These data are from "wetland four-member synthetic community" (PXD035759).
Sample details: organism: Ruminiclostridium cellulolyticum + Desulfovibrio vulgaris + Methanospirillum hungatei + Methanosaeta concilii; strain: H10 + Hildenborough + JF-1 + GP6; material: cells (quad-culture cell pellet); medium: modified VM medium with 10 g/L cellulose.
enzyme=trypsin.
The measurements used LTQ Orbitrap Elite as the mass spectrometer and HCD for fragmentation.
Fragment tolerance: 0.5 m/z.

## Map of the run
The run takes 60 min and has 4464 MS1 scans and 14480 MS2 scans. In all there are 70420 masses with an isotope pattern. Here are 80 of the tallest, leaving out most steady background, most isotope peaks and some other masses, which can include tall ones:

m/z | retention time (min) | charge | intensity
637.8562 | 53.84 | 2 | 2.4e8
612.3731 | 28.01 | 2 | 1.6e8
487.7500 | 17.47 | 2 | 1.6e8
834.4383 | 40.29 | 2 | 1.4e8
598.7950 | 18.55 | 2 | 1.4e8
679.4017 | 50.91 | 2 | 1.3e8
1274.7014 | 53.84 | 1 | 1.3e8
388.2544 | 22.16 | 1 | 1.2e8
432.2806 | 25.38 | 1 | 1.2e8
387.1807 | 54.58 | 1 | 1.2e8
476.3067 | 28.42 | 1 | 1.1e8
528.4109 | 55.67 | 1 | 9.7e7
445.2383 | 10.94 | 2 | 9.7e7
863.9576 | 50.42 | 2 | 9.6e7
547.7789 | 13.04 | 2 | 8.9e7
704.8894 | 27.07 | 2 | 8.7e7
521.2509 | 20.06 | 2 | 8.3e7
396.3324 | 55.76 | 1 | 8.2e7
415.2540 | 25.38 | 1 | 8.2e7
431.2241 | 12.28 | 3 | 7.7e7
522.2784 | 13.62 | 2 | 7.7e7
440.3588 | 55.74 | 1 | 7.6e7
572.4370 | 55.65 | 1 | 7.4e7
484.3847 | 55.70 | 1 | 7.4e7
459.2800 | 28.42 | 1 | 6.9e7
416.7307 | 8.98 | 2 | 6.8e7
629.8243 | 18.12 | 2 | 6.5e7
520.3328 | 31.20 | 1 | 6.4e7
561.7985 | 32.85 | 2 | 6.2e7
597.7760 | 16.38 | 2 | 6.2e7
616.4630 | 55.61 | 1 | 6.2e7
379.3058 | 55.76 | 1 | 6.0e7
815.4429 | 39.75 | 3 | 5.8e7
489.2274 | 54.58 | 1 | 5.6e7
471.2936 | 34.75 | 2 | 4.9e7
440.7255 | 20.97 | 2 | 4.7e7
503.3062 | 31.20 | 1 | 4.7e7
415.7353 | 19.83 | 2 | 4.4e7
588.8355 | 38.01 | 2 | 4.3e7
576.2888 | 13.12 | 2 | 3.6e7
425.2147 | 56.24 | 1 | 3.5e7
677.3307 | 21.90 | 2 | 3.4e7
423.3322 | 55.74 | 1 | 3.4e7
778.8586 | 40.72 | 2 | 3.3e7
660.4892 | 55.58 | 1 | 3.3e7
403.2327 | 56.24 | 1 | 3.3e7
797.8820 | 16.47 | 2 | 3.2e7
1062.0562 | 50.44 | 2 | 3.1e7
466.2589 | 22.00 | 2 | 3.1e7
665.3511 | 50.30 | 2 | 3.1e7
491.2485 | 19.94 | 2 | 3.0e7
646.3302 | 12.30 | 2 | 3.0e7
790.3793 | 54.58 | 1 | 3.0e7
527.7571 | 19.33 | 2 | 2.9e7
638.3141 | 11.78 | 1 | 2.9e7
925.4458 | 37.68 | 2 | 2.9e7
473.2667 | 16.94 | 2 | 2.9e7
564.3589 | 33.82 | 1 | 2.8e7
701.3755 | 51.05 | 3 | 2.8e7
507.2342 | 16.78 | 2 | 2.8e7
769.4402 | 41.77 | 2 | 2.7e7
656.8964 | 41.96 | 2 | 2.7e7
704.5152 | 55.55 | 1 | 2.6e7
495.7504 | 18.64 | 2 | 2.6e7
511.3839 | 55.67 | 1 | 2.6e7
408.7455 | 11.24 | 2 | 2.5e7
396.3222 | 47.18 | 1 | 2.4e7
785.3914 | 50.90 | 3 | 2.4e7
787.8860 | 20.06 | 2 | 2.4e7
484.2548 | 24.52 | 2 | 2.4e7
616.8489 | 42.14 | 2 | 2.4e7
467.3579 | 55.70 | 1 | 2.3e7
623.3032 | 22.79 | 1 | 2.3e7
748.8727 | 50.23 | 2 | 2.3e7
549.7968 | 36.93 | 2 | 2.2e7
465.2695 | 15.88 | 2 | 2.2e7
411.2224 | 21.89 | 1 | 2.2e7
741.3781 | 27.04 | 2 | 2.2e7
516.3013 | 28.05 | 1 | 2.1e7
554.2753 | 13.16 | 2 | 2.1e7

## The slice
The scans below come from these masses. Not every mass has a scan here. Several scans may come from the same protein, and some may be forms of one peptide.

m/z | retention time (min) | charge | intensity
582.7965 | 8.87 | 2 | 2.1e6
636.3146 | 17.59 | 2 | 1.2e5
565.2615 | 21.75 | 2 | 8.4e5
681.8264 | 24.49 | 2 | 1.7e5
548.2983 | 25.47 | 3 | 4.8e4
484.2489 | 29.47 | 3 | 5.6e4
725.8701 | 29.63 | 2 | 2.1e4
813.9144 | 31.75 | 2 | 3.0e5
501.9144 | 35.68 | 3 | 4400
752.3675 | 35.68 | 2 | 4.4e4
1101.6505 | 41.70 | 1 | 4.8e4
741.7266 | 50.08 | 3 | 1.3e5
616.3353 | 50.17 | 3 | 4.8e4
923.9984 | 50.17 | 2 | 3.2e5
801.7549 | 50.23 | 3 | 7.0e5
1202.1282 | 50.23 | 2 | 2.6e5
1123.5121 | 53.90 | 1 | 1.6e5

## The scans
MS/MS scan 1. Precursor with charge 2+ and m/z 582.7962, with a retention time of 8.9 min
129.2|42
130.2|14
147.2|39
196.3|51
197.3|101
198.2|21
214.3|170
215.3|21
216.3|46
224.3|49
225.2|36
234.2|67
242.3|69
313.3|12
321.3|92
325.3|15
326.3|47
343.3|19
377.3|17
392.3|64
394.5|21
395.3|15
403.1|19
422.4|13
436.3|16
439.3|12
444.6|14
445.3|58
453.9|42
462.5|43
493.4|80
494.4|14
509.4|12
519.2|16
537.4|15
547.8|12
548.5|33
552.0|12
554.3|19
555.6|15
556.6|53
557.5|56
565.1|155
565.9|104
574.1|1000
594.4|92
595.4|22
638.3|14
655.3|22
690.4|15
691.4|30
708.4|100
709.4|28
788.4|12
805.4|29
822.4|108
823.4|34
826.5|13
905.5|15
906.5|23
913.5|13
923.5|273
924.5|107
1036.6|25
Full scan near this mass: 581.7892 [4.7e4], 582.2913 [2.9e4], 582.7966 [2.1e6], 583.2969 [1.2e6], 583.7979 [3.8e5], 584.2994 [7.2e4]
Peak annotations: 129.2 y1-H2O, 147.2 y1, 214.3 a2, 216.3 y2-H2O, 224.3 b2-H2O, 234.2 y2, 242.3 b2, 321.3 y3, 326.3 b3-NH3, 392.3 y4, 462.5 y9++, 493.4 y5, 494.4 y5 13C, 574.1 parent-H2O++, 594.4 y6, 595.4 y6 13C, 655.3 b6-NH3, 691.4 y7-NH3, 708.4 y7, 709.4 y7 13C, 805.4 y8-NH3, 822.4 y8, 823.4 y8 13C, 906.5 y9-NH3, 923.5 y9, 924.5 y9 13C, 1036.6 y10
Best hit: QLTNNTTASSK
How sure: secure
Source protein: Flagellin (Ccel_0102, B8I4D6)

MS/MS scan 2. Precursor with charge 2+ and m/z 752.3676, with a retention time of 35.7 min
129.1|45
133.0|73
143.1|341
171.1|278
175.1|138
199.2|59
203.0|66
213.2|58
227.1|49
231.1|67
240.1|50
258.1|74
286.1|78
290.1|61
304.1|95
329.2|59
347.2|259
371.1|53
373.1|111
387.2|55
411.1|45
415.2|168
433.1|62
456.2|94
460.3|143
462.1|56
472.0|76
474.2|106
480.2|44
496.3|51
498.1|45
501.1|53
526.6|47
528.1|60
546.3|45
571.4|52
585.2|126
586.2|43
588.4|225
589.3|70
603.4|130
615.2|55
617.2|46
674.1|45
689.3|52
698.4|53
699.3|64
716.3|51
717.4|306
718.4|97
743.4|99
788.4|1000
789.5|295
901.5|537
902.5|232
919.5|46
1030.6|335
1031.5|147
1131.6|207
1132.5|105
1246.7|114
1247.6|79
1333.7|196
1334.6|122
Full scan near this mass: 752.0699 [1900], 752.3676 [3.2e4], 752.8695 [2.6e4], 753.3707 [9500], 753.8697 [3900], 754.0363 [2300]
Peak annotations: 143.1 a2, 171.1 b2, 175.1 y1, 240.1 b3-H2O, 258.1 b3, 290.1 y2, 329.2 y3-H2O, 347.2 y3, 373.1 b4, 456.2 b5-H2O, 460.3 y4, 474.2 b5, 571.4 y5-NH3, 585.2 b6-H2O, 586.2 b6-H2O 13C, 588.4 y5, 589.3 y5 13C, 603.4 b6, 698.4 b7-H2O, 716.3 b7, 717.4 y6, 718.4 y6 13C, 743.4 parent-H2O++, 788.4 y7, 789.5 y7 13C, 901.5 y8, 902.5 y8 13C, 1030.6 y9, 1031.5 y9 13C, 1131.6 y10, 1132.5 y10 13C, 1246.7 y11, 1247.6 y11 13C, 1333.7 y12, 1334.6 y12 13C
Best hit: GLSDTEIAEQLGDR
How sure: secure
Source protein: Uncharacterized protein (MCON_2917, F4C0T7, Methanothrix soehngenii)

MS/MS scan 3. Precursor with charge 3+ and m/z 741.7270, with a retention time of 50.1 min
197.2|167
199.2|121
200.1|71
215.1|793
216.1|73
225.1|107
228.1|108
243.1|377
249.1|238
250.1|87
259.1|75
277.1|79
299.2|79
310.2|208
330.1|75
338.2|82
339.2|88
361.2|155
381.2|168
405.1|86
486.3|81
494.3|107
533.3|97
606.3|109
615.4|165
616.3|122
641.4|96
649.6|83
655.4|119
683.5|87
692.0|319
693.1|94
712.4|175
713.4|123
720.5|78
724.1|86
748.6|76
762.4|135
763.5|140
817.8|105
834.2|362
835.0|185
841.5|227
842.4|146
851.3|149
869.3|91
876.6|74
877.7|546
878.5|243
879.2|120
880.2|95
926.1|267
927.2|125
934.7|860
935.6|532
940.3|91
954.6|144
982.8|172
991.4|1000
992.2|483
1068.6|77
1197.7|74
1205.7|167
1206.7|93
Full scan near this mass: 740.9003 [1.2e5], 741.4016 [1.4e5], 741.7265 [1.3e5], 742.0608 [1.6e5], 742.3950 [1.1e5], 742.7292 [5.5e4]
Peak annotations: 215.1 a2, 225.1 b2-H2O, 243.1 b2, 310.2 y2, 338.2 b3-H2O, 381.2 y3, 494.3 y4, 641.4 y5, 692.0 y12++ or b13++, 712.4 y6, 748.6 y13++, 834.2 y15++, 841.5 y7 or b8, 877.7 y16++, 934.7 y17++, 954.6 y8, 991.4 y18++, 1068.6 y9, 1197.7 y10
Best hit: EIINSGNIGKENLEAFLAYK
How sure: secure
Source protein: SurA domain protein (Ccel_2445, B8I609)

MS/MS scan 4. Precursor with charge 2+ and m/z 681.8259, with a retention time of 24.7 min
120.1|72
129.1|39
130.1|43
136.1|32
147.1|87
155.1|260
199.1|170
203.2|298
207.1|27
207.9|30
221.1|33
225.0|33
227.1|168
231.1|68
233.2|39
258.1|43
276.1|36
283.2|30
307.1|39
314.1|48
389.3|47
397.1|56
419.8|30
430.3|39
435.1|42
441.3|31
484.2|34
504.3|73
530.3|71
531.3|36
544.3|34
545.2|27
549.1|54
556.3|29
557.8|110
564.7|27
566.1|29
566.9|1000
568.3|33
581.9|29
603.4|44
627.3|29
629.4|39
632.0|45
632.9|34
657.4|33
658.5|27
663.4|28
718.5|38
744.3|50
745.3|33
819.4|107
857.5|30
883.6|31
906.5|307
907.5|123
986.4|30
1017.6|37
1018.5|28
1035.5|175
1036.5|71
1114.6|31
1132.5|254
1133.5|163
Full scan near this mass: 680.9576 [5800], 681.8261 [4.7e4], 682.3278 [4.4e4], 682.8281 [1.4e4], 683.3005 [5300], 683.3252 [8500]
Peak annotations: 129.1 y1-H2O, 130.1 y1-NH3, 147.1 y1, 203.2 a2, 231.1 b2, 258.1 y2-H2O, 276.1 y2, 389.3 y3, 504.3 y4, 544.3 b5, 557.8 y10-H2O++, 566.9 y10++, 603.4 y5, 627.3 b6-H2O, 718.5 y6, 819.4 y7, 906.5 y8, 907.5 y8 13C, 1017.6 y9-H2O, 1035.5 y9, 1036.5 y9 13C, 1114.6 y10-H2O, 1132.5 y10, 1133.5 y10 13C
Best hit: VMPESTDVDLEK
How sure: secure
Source protein: Elongation factor 1-beta (ef1B, F4BUH1, Methanothrix soehngenii)

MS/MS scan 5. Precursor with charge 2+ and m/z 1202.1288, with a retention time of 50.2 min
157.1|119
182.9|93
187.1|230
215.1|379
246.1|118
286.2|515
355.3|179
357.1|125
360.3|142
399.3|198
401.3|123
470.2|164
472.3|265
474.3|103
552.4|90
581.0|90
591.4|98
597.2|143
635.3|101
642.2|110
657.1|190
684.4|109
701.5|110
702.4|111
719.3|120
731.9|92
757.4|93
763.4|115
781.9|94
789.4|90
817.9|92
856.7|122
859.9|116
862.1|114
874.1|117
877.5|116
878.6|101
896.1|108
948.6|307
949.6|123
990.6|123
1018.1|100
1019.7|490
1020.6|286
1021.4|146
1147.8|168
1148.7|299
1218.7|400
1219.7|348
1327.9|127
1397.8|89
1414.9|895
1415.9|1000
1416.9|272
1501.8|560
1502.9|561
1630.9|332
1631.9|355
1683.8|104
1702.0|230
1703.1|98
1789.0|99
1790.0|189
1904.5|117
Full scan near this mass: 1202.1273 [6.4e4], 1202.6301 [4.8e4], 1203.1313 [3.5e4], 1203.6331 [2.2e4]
Peak annotations: 157.1 y1-H2O, 187.1 a2, 215.1 b2, 246.1 y2, 286.2 b3, 399.3 b4, 472.3 y4 or a5, 635.3 y5, 684.4 b7-H2O, 702.4 b7, 763.4 y6, 877.5 y7, 948.6 y8, 949.6 y8 13C, 1019.7 y9, 1020.6 y9 13C, 1147.8 y10, 1218.7 y11, 1219.7 y11 13C, 1397.8 y13-NH3, 1414.9 y13, 1501.8 y14, 1502.9 y14 13C, 1630.9 y15, 1631.9 y15 13C, 1702.0 y16, 1703.1 y16 13C, 1789.0 y17
Best hit: TIAITDSAESPVAQAANQYLLAR
How sure: secure
Source protein: Transcriptional regulator, RpiR family (Ccel_1734, B8I2U2)

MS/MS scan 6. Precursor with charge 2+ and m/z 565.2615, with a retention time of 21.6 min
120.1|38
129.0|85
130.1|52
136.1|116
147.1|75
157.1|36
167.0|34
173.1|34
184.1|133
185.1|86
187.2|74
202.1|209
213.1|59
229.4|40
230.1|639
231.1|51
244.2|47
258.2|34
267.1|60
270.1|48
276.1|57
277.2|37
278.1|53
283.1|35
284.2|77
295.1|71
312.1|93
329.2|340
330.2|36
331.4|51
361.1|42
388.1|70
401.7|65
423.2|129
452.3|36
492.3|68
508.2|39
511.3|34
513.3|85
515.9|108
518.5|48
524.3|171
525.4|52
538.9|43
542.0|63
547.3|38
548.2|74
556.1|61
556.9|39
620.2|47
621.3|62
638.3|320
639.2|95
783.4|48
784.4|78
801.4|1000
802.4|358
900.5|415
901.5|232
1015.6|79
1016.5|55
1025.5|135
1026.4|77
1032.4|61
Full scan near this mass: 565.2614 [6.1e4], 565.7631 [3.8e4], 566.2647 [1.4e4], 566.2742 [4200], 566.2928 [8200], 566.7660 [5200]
Peak annotations: 120.1 F immonium, 129.0 y1-H2O, 136.1 Y immonium, 147.1 y1, 202.1 a2, 213.1 b2-NH3, 230.1 b2, 258.2 y2-H2O, 276.1 y2, 312.1 b3-NH3, 329.2 b3, 423.2 y3, 492.3 b4, 524.3 y4, 525.4 y4 13C, 621.3 y5-NH3, 638.3 y5, 639.2 y5 13C, 783.4 y6-H2O, 784.4 y6-NH3, 801.4 y6, 802.4 y6 13C, 900.5 y7, 901.5 y7 13C, 1015.6 y8, 1016.5 y8 13C
Best hit: NDVYNTFEK
How sure: secure
Source protein: Transcriptional regulator, RpiR family (Ccel_1734, B8I2U2)

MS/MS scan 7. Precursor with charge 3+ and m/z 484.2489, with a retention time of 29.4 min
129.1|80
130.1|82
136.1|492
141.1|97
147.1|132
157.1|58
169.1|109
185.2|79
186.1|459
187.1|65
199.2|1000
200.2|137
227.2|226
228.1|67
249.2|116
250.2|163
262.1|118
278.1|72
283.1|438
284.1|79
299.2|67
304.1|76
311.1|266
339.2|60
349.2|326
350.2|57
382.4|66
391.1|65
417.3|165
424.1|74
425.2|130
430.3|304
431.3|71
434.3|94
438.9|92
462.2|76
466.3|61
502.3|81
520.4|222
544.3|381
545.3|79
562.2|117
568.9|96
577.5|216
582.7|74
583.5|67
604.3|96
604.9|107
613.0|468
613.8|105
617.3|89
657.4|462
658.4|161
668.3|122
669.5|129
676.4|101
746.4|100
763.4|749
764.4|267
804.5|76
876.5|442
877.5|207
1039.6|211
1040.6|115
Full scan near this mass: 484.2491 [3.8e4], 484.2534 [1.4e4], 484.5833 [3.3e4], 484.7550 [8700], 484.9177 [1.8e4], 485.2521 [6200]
Peak annotations: 129.1 y1-H2O, 130.1 y1-NH3, 136.1 Y immonium, 147.1 y1, 199.2 a2, 227.2 b2, 262.1 y2, 382.4 y6++, 425.2 y3, 438.9 y7++, 520.4 y8++, 544.3 y4-H2O, 562.2 y4, 577.5 y9++, 613.0 y10++, 669.5 y11++, 676.4 y5, 746.4 y6-NH3, 763.4 y6, 764.4 y6 13C, 876.5 y7, 877.5 y7 13C, 1039.6 y8, 1040.6 y8 13C
Best hit: LIANYISNHYDK
How sure: secure
Source protein: Transcriptional regulator, RpiR family (Ccel_1734, B8I2U2)

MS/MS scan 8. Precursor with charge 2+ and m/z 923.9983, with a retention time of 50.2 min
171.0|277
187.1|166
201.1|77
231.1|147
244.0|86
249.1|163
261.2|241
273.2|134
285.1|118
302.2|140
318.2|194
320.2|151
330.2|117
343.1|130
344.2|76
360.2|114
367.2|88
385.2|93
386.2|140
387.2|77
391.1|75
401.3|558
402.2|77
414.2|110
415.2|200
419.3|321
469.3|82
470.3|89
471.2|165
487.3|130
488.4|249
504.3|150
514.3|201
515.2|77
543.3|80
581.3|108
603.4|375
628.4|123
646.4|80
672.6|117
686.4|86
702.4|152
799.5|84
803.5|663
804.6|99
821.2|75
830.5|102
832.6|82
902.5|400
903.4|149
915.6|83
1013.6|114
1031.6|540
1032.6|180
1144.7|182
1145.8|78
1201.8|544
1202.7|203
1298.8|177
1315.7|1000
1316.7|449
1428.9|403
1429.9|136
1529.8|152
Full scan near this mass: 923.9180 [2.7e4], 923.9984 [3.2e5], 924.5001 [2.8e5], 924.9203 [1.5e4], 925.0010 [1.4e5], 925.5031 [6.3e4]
Peak annotations: 261.2 y2, 318.2 b3, 360.2 y3, 401.3 b4-H2O, 402.2 b4-H2O 13C, 419.3 b4, 470.3 y4-H2O, 488.4 y4, 504.3 a5, 514.3 b5-H2O, 515.2 b5-H2O 13C, 603.4 y5, 628.4 b6-H2O, 646.4 b6, 686.4 b7-NH3, 702.4 y6, 799.5 b8-NH3, 803.5 y7, 804.6 y7 13C, 902.5 y8, 903.4 y8 13C, 1013.6 y9-H2O, 1031.6 y9, 1032.6 y9 13C, 1144.7 y10, 1201.8 y11, 1202.7 y11 13C, 1298.8 y12-NH3, 1315.7 y12, 1316.7 y12 13C, 1428.9 y13, 1429.9 y13 13C, 1529.8 y14
Best hit: VAFTINGLEVTVDQVNK
How sure: secure
Source protein: SurA domain protein (Ccel_2445, B8I609)

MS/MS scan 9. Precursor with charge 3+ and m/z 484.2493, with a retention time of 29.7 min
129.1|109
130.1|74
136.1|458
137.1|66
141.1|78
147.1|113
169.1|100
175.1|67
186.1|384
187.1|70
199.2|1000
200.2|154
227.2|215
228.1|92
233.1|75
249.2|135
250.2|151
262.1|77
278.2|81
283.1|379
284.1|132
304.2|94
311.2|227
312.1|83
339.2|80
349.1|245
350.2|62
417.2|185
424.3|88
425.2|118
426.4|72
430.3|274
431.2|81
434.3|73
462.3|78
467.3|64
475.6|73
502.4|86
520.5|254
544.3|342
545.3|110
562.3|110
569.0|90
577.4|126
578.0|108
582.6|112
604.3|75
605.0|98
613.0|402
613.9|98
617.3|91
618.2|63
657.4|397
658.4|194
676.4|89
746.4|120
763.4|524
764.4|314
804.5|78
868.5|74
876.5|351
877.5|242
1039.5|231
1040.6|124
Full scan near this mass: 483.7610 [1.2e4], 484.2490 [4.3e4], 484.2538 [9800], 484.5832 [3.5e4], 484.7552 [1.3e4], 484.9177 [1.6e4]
Same precursor as scan 7 and at about the same time. The peaks in common include scan 7's y4, y5, y6, y7, y8, y8++, y9++ and y10++.
Peak annotations: 129.1 y1-H2O, 136.1 Y immonium, 147.1 y1, 199.2 a2, 227.2 b2, 262.1 y2, 425.2 y3, 520.5 y8++, 544.3 y4-H2O, 545.3 y4-H2O 13C, 562.3 y4, 577.4 y9++, 613.0 y10++, 676.4 y5, 763.4 y6, 764.4 y6 13C, 876.5 y7, 877.5 y7 13C, 1039.5 y8, 1040.6 y8 13C
Best hit: LIANYISNHYDK
How sure: secure
Source protein: Transcriptional regulator, RpiR family (Ccel_1734, B8I2U2)

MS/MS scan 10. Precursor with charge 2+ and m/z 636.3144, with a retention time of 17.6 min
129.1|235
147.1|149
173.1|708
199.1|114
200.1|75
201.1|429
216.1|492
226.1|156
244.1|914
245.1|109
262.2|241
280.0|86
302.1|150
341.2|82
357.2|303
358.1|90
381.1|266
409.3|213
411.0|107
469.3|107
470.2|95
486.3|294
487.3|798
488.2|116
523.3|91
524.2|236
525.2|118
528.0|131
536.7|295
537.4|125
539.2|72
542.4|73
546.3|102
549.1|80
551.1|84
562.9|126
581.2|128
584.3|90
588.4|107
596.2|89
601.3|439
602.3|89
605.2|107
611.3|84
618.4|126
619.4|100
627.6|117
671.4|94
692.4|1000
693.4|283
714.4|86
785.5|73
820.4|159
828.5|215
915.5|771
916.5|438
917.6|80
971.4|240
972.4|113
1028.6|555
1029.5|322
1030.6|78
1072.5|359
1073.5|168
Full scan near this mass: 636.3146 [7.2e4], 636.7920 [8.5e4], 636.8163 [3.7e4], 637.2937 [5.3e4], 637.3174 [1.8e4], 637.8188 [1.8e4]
Peak annotations: 129.1 y1-H2O, 147.1 y1, 216.1 a2, 226.1 b2-H2O, 244.1 b2, 357.2 b3, 358.1 b3 13C, 487.3 y4, 488.2 y4 13C, 584.3 y5-NH3, 601.3 y5, 602.3 y5 13C, 671.4 b6, 714.4 y6, 785.5 b7, 828.5 y7, 915.5 y8, 916.5 y8 13C, 1028.6 y9, 1029.5 y9 13C
Best hit: NEISNLNPNEK
How sure: secure
Source protein: DUF1699 family protein (MCON_2649, F4BZR7, Methanothrix soehngenii)

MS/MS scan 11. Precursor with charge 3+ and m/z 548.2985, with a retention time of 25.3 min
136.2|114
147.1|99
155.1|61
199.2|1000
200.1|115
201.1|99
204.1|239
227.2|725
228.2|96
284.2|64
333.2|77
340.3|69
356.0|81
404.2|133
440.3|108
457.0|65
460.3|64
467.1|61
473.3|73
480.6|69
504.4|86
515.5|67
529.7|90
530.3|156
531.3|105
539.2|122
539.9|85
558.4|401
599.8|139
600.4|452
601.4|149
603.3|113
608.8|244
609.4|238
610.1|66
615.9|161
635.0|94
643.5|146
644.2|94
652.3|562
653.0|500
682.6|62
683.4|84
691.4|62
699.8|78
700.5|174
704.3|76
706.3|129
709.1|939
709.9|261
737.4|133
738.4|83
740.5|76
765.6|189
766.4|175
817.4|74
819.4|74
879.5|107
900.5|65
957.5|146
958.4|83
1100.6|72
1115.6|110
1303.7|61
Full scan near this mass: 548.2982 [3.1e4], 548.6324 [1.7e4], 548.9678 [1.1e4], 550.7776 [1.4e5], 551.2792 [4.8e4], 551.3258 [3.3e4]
Peak annotations: 136.2 Y immonium, 147.1 y1, 199.2 a2, 204.1 y2, 227.2 b2, 333.2 y3, 340.3 b3, 404.2 y4, 529.7 y10++, 558.4 y11++, 600.4 y6, 601.4 y6 13C, 608.8 y12++, 643.5 y13-H2O++, 652.3 y13++, 699.8 y14-H2O++, 709.1 y14++, 737.4 y7, 738.4 y7 13C, 765.6 y15++, 900.5 y8, 957.5 y9, 958.4 y9 13C, 1115.6 y11, 1303.7 y13
Best hit: ILLSTGTGYHPVAEGK
How sure: secure
Source protein: Small ribosomal subunit protein eS6 (rpsF, F4BZQ0, Methanothrix soehngenii)

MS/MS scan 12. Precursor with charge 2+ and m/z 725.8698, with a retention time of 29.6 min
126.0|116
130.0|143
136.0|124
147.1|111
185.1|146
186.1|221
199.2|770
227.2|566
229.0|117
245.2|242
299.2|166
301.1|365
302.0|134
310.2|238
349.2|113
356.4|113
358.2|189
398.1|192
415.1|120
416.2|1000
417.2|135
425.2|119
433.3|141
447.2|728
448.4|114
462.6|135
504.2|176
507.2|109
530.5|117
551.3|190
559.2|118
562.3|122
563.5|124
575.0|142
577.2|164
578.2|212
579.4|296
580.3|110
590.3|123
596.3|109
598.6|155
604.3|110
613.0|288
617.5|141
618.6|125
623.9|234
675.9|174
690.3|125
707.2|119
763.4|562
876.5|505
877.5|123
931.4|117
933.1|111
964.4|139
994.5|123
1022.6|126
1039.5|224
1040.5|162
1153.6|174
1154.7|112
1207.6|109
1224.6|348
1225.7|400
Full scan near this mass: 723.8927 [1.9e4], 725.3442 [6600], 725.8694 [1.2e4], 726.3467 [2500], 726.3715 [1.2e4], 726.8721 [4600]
Same neutral mass as scan 7, at another charge and at about the same time. The peaks in common include that scan's b2, y1, y3, y4, y6, y7, y8 and y10++.
Peak annotations: 136.0 Y immonium, 147.1 y1, 199.2 a2, 227.2 b2, 425.2 y3, 562.3 y4, 613.0 y10++, 763.4 y6, 876.5 y7, 877.5 y7 13C, 1039.5 y8, 1040.5 y8 13C, 1153.6 y9, 1154.7 y9 13C, 1224.6 y10
Best hit: LIANYISNHYDK
How sure: secure
Source protein: Transcriptional regulator, RpiR family (Ccel_1734, B8I2U2)

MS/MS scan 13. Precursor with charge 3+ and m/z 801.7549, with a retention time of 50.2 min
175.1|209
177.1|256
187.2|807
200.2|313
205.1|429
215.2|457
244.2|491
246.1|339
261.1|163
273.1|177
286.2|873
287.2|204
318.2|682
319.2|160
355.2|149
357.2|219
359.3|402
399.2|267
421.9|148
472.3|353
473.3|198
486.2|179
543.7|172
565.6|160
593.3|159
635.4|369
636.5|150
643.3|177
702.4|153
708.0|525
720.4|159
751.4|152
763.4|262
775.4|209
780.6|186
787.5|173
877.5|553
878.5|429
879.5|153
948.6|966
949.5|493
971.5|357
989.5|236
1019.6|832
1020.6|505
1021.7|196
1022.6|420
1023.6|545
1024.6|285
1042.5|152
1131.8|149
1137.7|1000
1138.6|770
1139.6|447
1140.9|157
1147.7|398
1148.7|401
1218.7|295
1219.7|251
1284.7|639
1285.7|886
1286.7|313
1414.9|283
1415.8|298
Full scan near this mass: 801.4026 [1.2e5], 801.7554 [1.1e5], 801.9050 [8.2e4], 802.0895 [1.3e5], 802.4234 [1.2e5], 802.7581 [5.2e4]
Same neutral mass as scan 5, in a different charge state and at about the same time. Recurring here: scan 5's y5, y6, y7, y8, y9, y10, y11 and y13.
Peak annotations: 175.1 y1, 187.2 a2, 215.2 b2, 246.1 y2, 286.2 b3, 359.3 y3, 399.2 b4, 472.3 y4, 543.7 b11++, 593.3 b12++, 635.4 y5, 636.5 y5 13C, 702.4 b7, 708.0 y13++, 751.4 y14++, 763.4 y6, 877.5 y7, 948.6 y8, 949.5 y8 13C, 971.5 b10-H2O, 989.5 b10, 1019.6 y9, 1020.6 y9 13C, 1147.7 y10, 1218.7 y11, 1219.7 y11 13C, 1414.9 y13, 1415.8 y13 13C
Best hit: TIAITDSAESPVAQAANQYLLAR
How sure: secure
Source protein: Transcriptional regulator, RpiR family (Ccel_1734, B8I2U2)

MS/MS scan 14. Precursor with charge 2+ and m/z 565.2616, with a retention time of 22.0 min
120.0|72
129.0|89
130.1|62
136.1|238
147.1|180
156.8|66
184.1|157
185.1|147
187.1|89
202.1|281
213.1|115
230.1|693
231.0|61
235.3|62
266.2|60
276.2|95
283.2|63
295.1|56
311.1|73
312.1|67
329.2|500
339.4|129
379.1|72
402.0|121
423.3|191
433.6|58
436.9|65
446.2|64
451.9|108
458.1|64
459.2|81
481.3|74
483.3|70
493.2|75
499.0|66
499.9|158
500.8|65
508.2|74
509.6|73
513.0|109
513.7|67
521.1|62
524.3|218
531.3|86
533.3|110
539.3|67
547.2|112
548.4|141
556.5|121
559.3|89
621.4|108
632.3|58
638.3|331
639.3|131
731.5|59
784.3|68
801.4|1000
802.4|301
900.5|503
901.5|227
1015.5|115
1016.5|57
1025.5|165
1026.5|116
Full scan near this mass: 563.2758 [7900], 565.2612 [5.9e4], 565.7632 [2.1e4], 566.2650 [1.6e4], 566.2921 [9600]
Same precursor as scan 6 and at about the same time. Shared peaks include scan 6's y1, y2, y3, y4, y5, y6, y7 and y8.
Peak annotations: 120.0 F immonium, 129.0 y1-H2O, 136.1 Y immonium, 147.1 y1, 202.1 a2, 213.1 b2-NH3, 230.1 b2, 276.2 y2, 311.1 b3-H2O, 329.2 b3, 423.3 y3, 508.2 y8++, 524.3 y4, 556.5 parent-H2O++, 638.3 y5, 639.3 y5 13C, 784.3 y6-NH3, 801.4 y6, 802.4 y6 13C, 900.5 y7, 901.5 y7 13C, 1015.5 y8, 1016.5 y8 13C
Best hit: NDVYNTFEK
How sure: secure
Source protein: Transcriptional regulator, RpiR family (Ccel_1734, B8I2U2)

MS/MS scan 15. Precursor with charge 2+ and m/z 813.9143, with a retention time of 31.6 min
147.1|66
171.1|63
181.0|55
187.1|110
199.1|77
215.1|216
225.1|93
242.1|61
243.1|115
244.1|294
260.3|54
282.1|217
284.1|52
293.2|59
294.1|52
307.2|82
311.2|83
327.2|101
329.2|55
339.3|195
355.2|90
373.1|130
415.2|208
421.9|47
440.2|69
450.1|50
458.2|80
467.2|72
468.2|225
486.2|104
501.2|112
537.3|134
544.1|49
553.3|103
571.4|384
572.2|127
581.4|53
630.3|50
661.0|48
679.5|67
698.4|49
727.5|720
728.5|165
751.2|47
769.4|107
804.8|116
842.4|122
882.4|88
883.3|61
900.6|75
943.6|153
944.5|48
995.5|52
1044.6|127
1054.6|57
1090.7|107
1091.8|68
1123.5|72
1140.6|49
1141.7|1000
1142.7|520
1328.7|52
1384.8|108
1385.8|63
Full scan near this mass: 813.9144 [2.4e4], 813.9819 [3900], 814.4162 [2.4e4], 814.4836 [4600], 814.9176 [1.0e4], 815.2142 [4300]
Peak annotations: 147.1 y1, 215.1 a2, 225.1 b2-H2O, 242.1 y2-H2O, 243.1 b2, 260.3 y2, 282.1 b3-H2O, 329.2 a4, 339.3 b4-H2O, 355.2 y3-H2O, 373.1 y3, 421.9 y8++, 458.2 a5, 468.2 b5-H2O, 486.2 b5, 501.2 y5, 571.4 y11++, 630.3 y6, 727.5 y7, 728.5 y7 13C, 804.8 parent-H2O++, 842.4 y8, 882.4 b9-H2O, 883.3 b9-H2O 13C, 900.6 b9, 943.6 y9, 944.5 y9 13C, 1044.6 y10, 1123.5 y11-H2O, 1141.7 y11, 1142.7 y11 13C, 1384.8 y14, 1385.8 y14 13C
Best hit: ELGGEPTTDPEGAIIK
How sure: secure
Source protein: Bacterioferritin (bfr, Q72C87, Nitratidesulfovibrio vulgaris)

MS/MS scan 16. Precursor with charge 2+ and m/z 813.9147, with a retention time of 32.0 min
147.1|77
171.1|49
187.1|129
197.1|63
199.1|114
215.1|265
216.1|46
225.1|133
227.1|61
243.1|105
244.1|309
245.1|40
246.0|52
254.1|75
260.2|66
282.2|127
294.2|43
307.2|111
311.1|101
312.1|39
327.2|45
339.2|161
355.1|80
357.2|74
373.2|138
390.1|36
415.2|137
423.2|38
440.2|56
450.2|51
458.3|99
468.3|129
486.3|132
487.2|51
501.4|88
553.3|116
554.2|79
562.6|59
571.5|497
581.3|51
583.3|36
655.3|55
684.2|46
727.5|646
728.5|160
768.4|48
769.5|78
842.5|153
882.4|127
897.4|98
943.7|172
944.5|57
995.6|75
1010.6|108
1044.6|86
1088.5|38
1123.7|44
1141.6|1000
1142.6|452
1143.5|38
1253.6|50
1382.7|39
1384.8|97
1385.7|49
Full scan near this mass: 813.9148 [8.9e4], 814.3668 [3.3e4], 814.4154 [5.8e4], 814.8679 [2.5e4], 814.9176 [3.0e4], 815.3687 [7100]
Same precursor as scan 15 and at about the same time. Shared peaks include that scan's y5, y7, y8, y9, y10, y11, y11++ and y14.
Peak annotations: 147.1 y1, 215.1 a2, 225.1 b2-H2O, 243.1 b2, 260.2 y2, 282.2 b3-H2O, 339.2 b4-H2O, 357.2 b4, 373.2 y3, 458.3 a5, 468.3 b5-H2O, 486.3 b5, 487.2 b5 13C, 501.4 y5, 571.5 y11++, 583.3 b6, 727.5 y7, 728.5 y7 13C, 768.4 b8-NH3, 842.5 y8, 882.4 b9-H2O, 943.7 y9, 944.5 y9 13C, 1044.6 y10, 1123.7 y11-H2O, 1141.6 y11, 1142.6 y11 13C, 1253.6 y12-NH3, 1384.8 y14, 1385.7 y14 13C
Best hit: ELGGEPTTDPEGAIIK
How sure: secure
Source protein: Bacterioferritin (bfr, Q72C87, Nitratidesulfovibrio vulgaris)

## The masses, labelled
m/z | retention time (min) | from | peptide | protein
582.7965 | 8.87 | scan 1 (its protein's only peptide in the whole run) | QLTNNTTASSK | Flagellin (B8I4D6) (rests on one peptide)
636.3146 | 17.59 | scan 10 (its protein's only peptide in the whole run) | NEISNLNPNEK | DUF1699 family protein (F4BZR7) (rests on one peptide)
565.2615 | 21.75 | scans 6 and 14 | NDVYNTFEK | Transcriptional regulator, RpiR family (B8I2U2)
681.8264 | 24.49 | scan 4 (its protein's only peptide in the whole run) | VMPESTDVDLEK | ef1B (rests on one peptide)
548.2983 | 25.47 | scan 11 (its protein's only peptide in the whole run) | ILLSTGTGYHPVAEGK | rpsF (rests on one peptide)
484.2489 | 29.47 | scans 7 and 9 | LIANYISNHYDK | Transcriptional regulator, RpiR family (B8I2U2)
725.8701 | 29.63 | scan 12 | LIANYISNHYDK | Transcriptional regulator, RpiR family (B8I2U2)
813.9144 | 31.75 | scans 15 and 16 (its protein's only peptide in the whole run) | ELGGEPTTDPEGAIIK | bfr (rests on one peptide)
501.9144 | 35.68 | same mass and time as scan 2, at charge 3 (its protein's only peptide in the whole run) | GLSDTEIAEQLGDR | Uncharacterized protein (F4C0T7) (rests on one peptide)
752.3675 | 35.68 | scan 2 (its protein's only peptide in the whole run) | GLSDTEIAEQLGDR | Uncharacterized protein (F4C0T7) (rests on one peptide)
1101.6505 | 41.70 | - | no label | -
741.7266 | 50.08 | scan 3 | EIINSGNIGKENLEAFLAYK | SurA domain protein (B8I609)
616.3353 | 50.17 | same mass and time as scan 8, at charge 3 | VAFTINGLEVTVDQVNK | SurA domain protein (B8I609)
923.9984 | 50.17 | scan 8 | VAFTINGLEVTVDQVNK | SurA domain protein (B8I609)
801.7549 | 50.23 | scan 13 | TIAITDSAESPVAQAANQYLLAR | Transcriptional regulator, RpiR family (B8I2U2)
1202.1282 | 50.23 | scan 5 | TIAITDSAESPVAQAANQYLLAR | Transcriptional regulator, RpiR family (B8I2U2)
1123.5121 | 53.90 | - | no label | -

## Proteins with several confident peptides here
- Scans 3 and 8: 2 peptides of SurA domain protein (Ccel_2445, B8I609). These scans cover residues 55-71 and 124-143 of its 231 residues.
- Scans 5, 6, 7, 9, 12, 13 and 14: 3 peptides of Transcriptional regulator, RpiR family (Ccel_1734, B8I2U2). These scans cover residues 27-38, 216-238 and 268-276 of its 297 residues.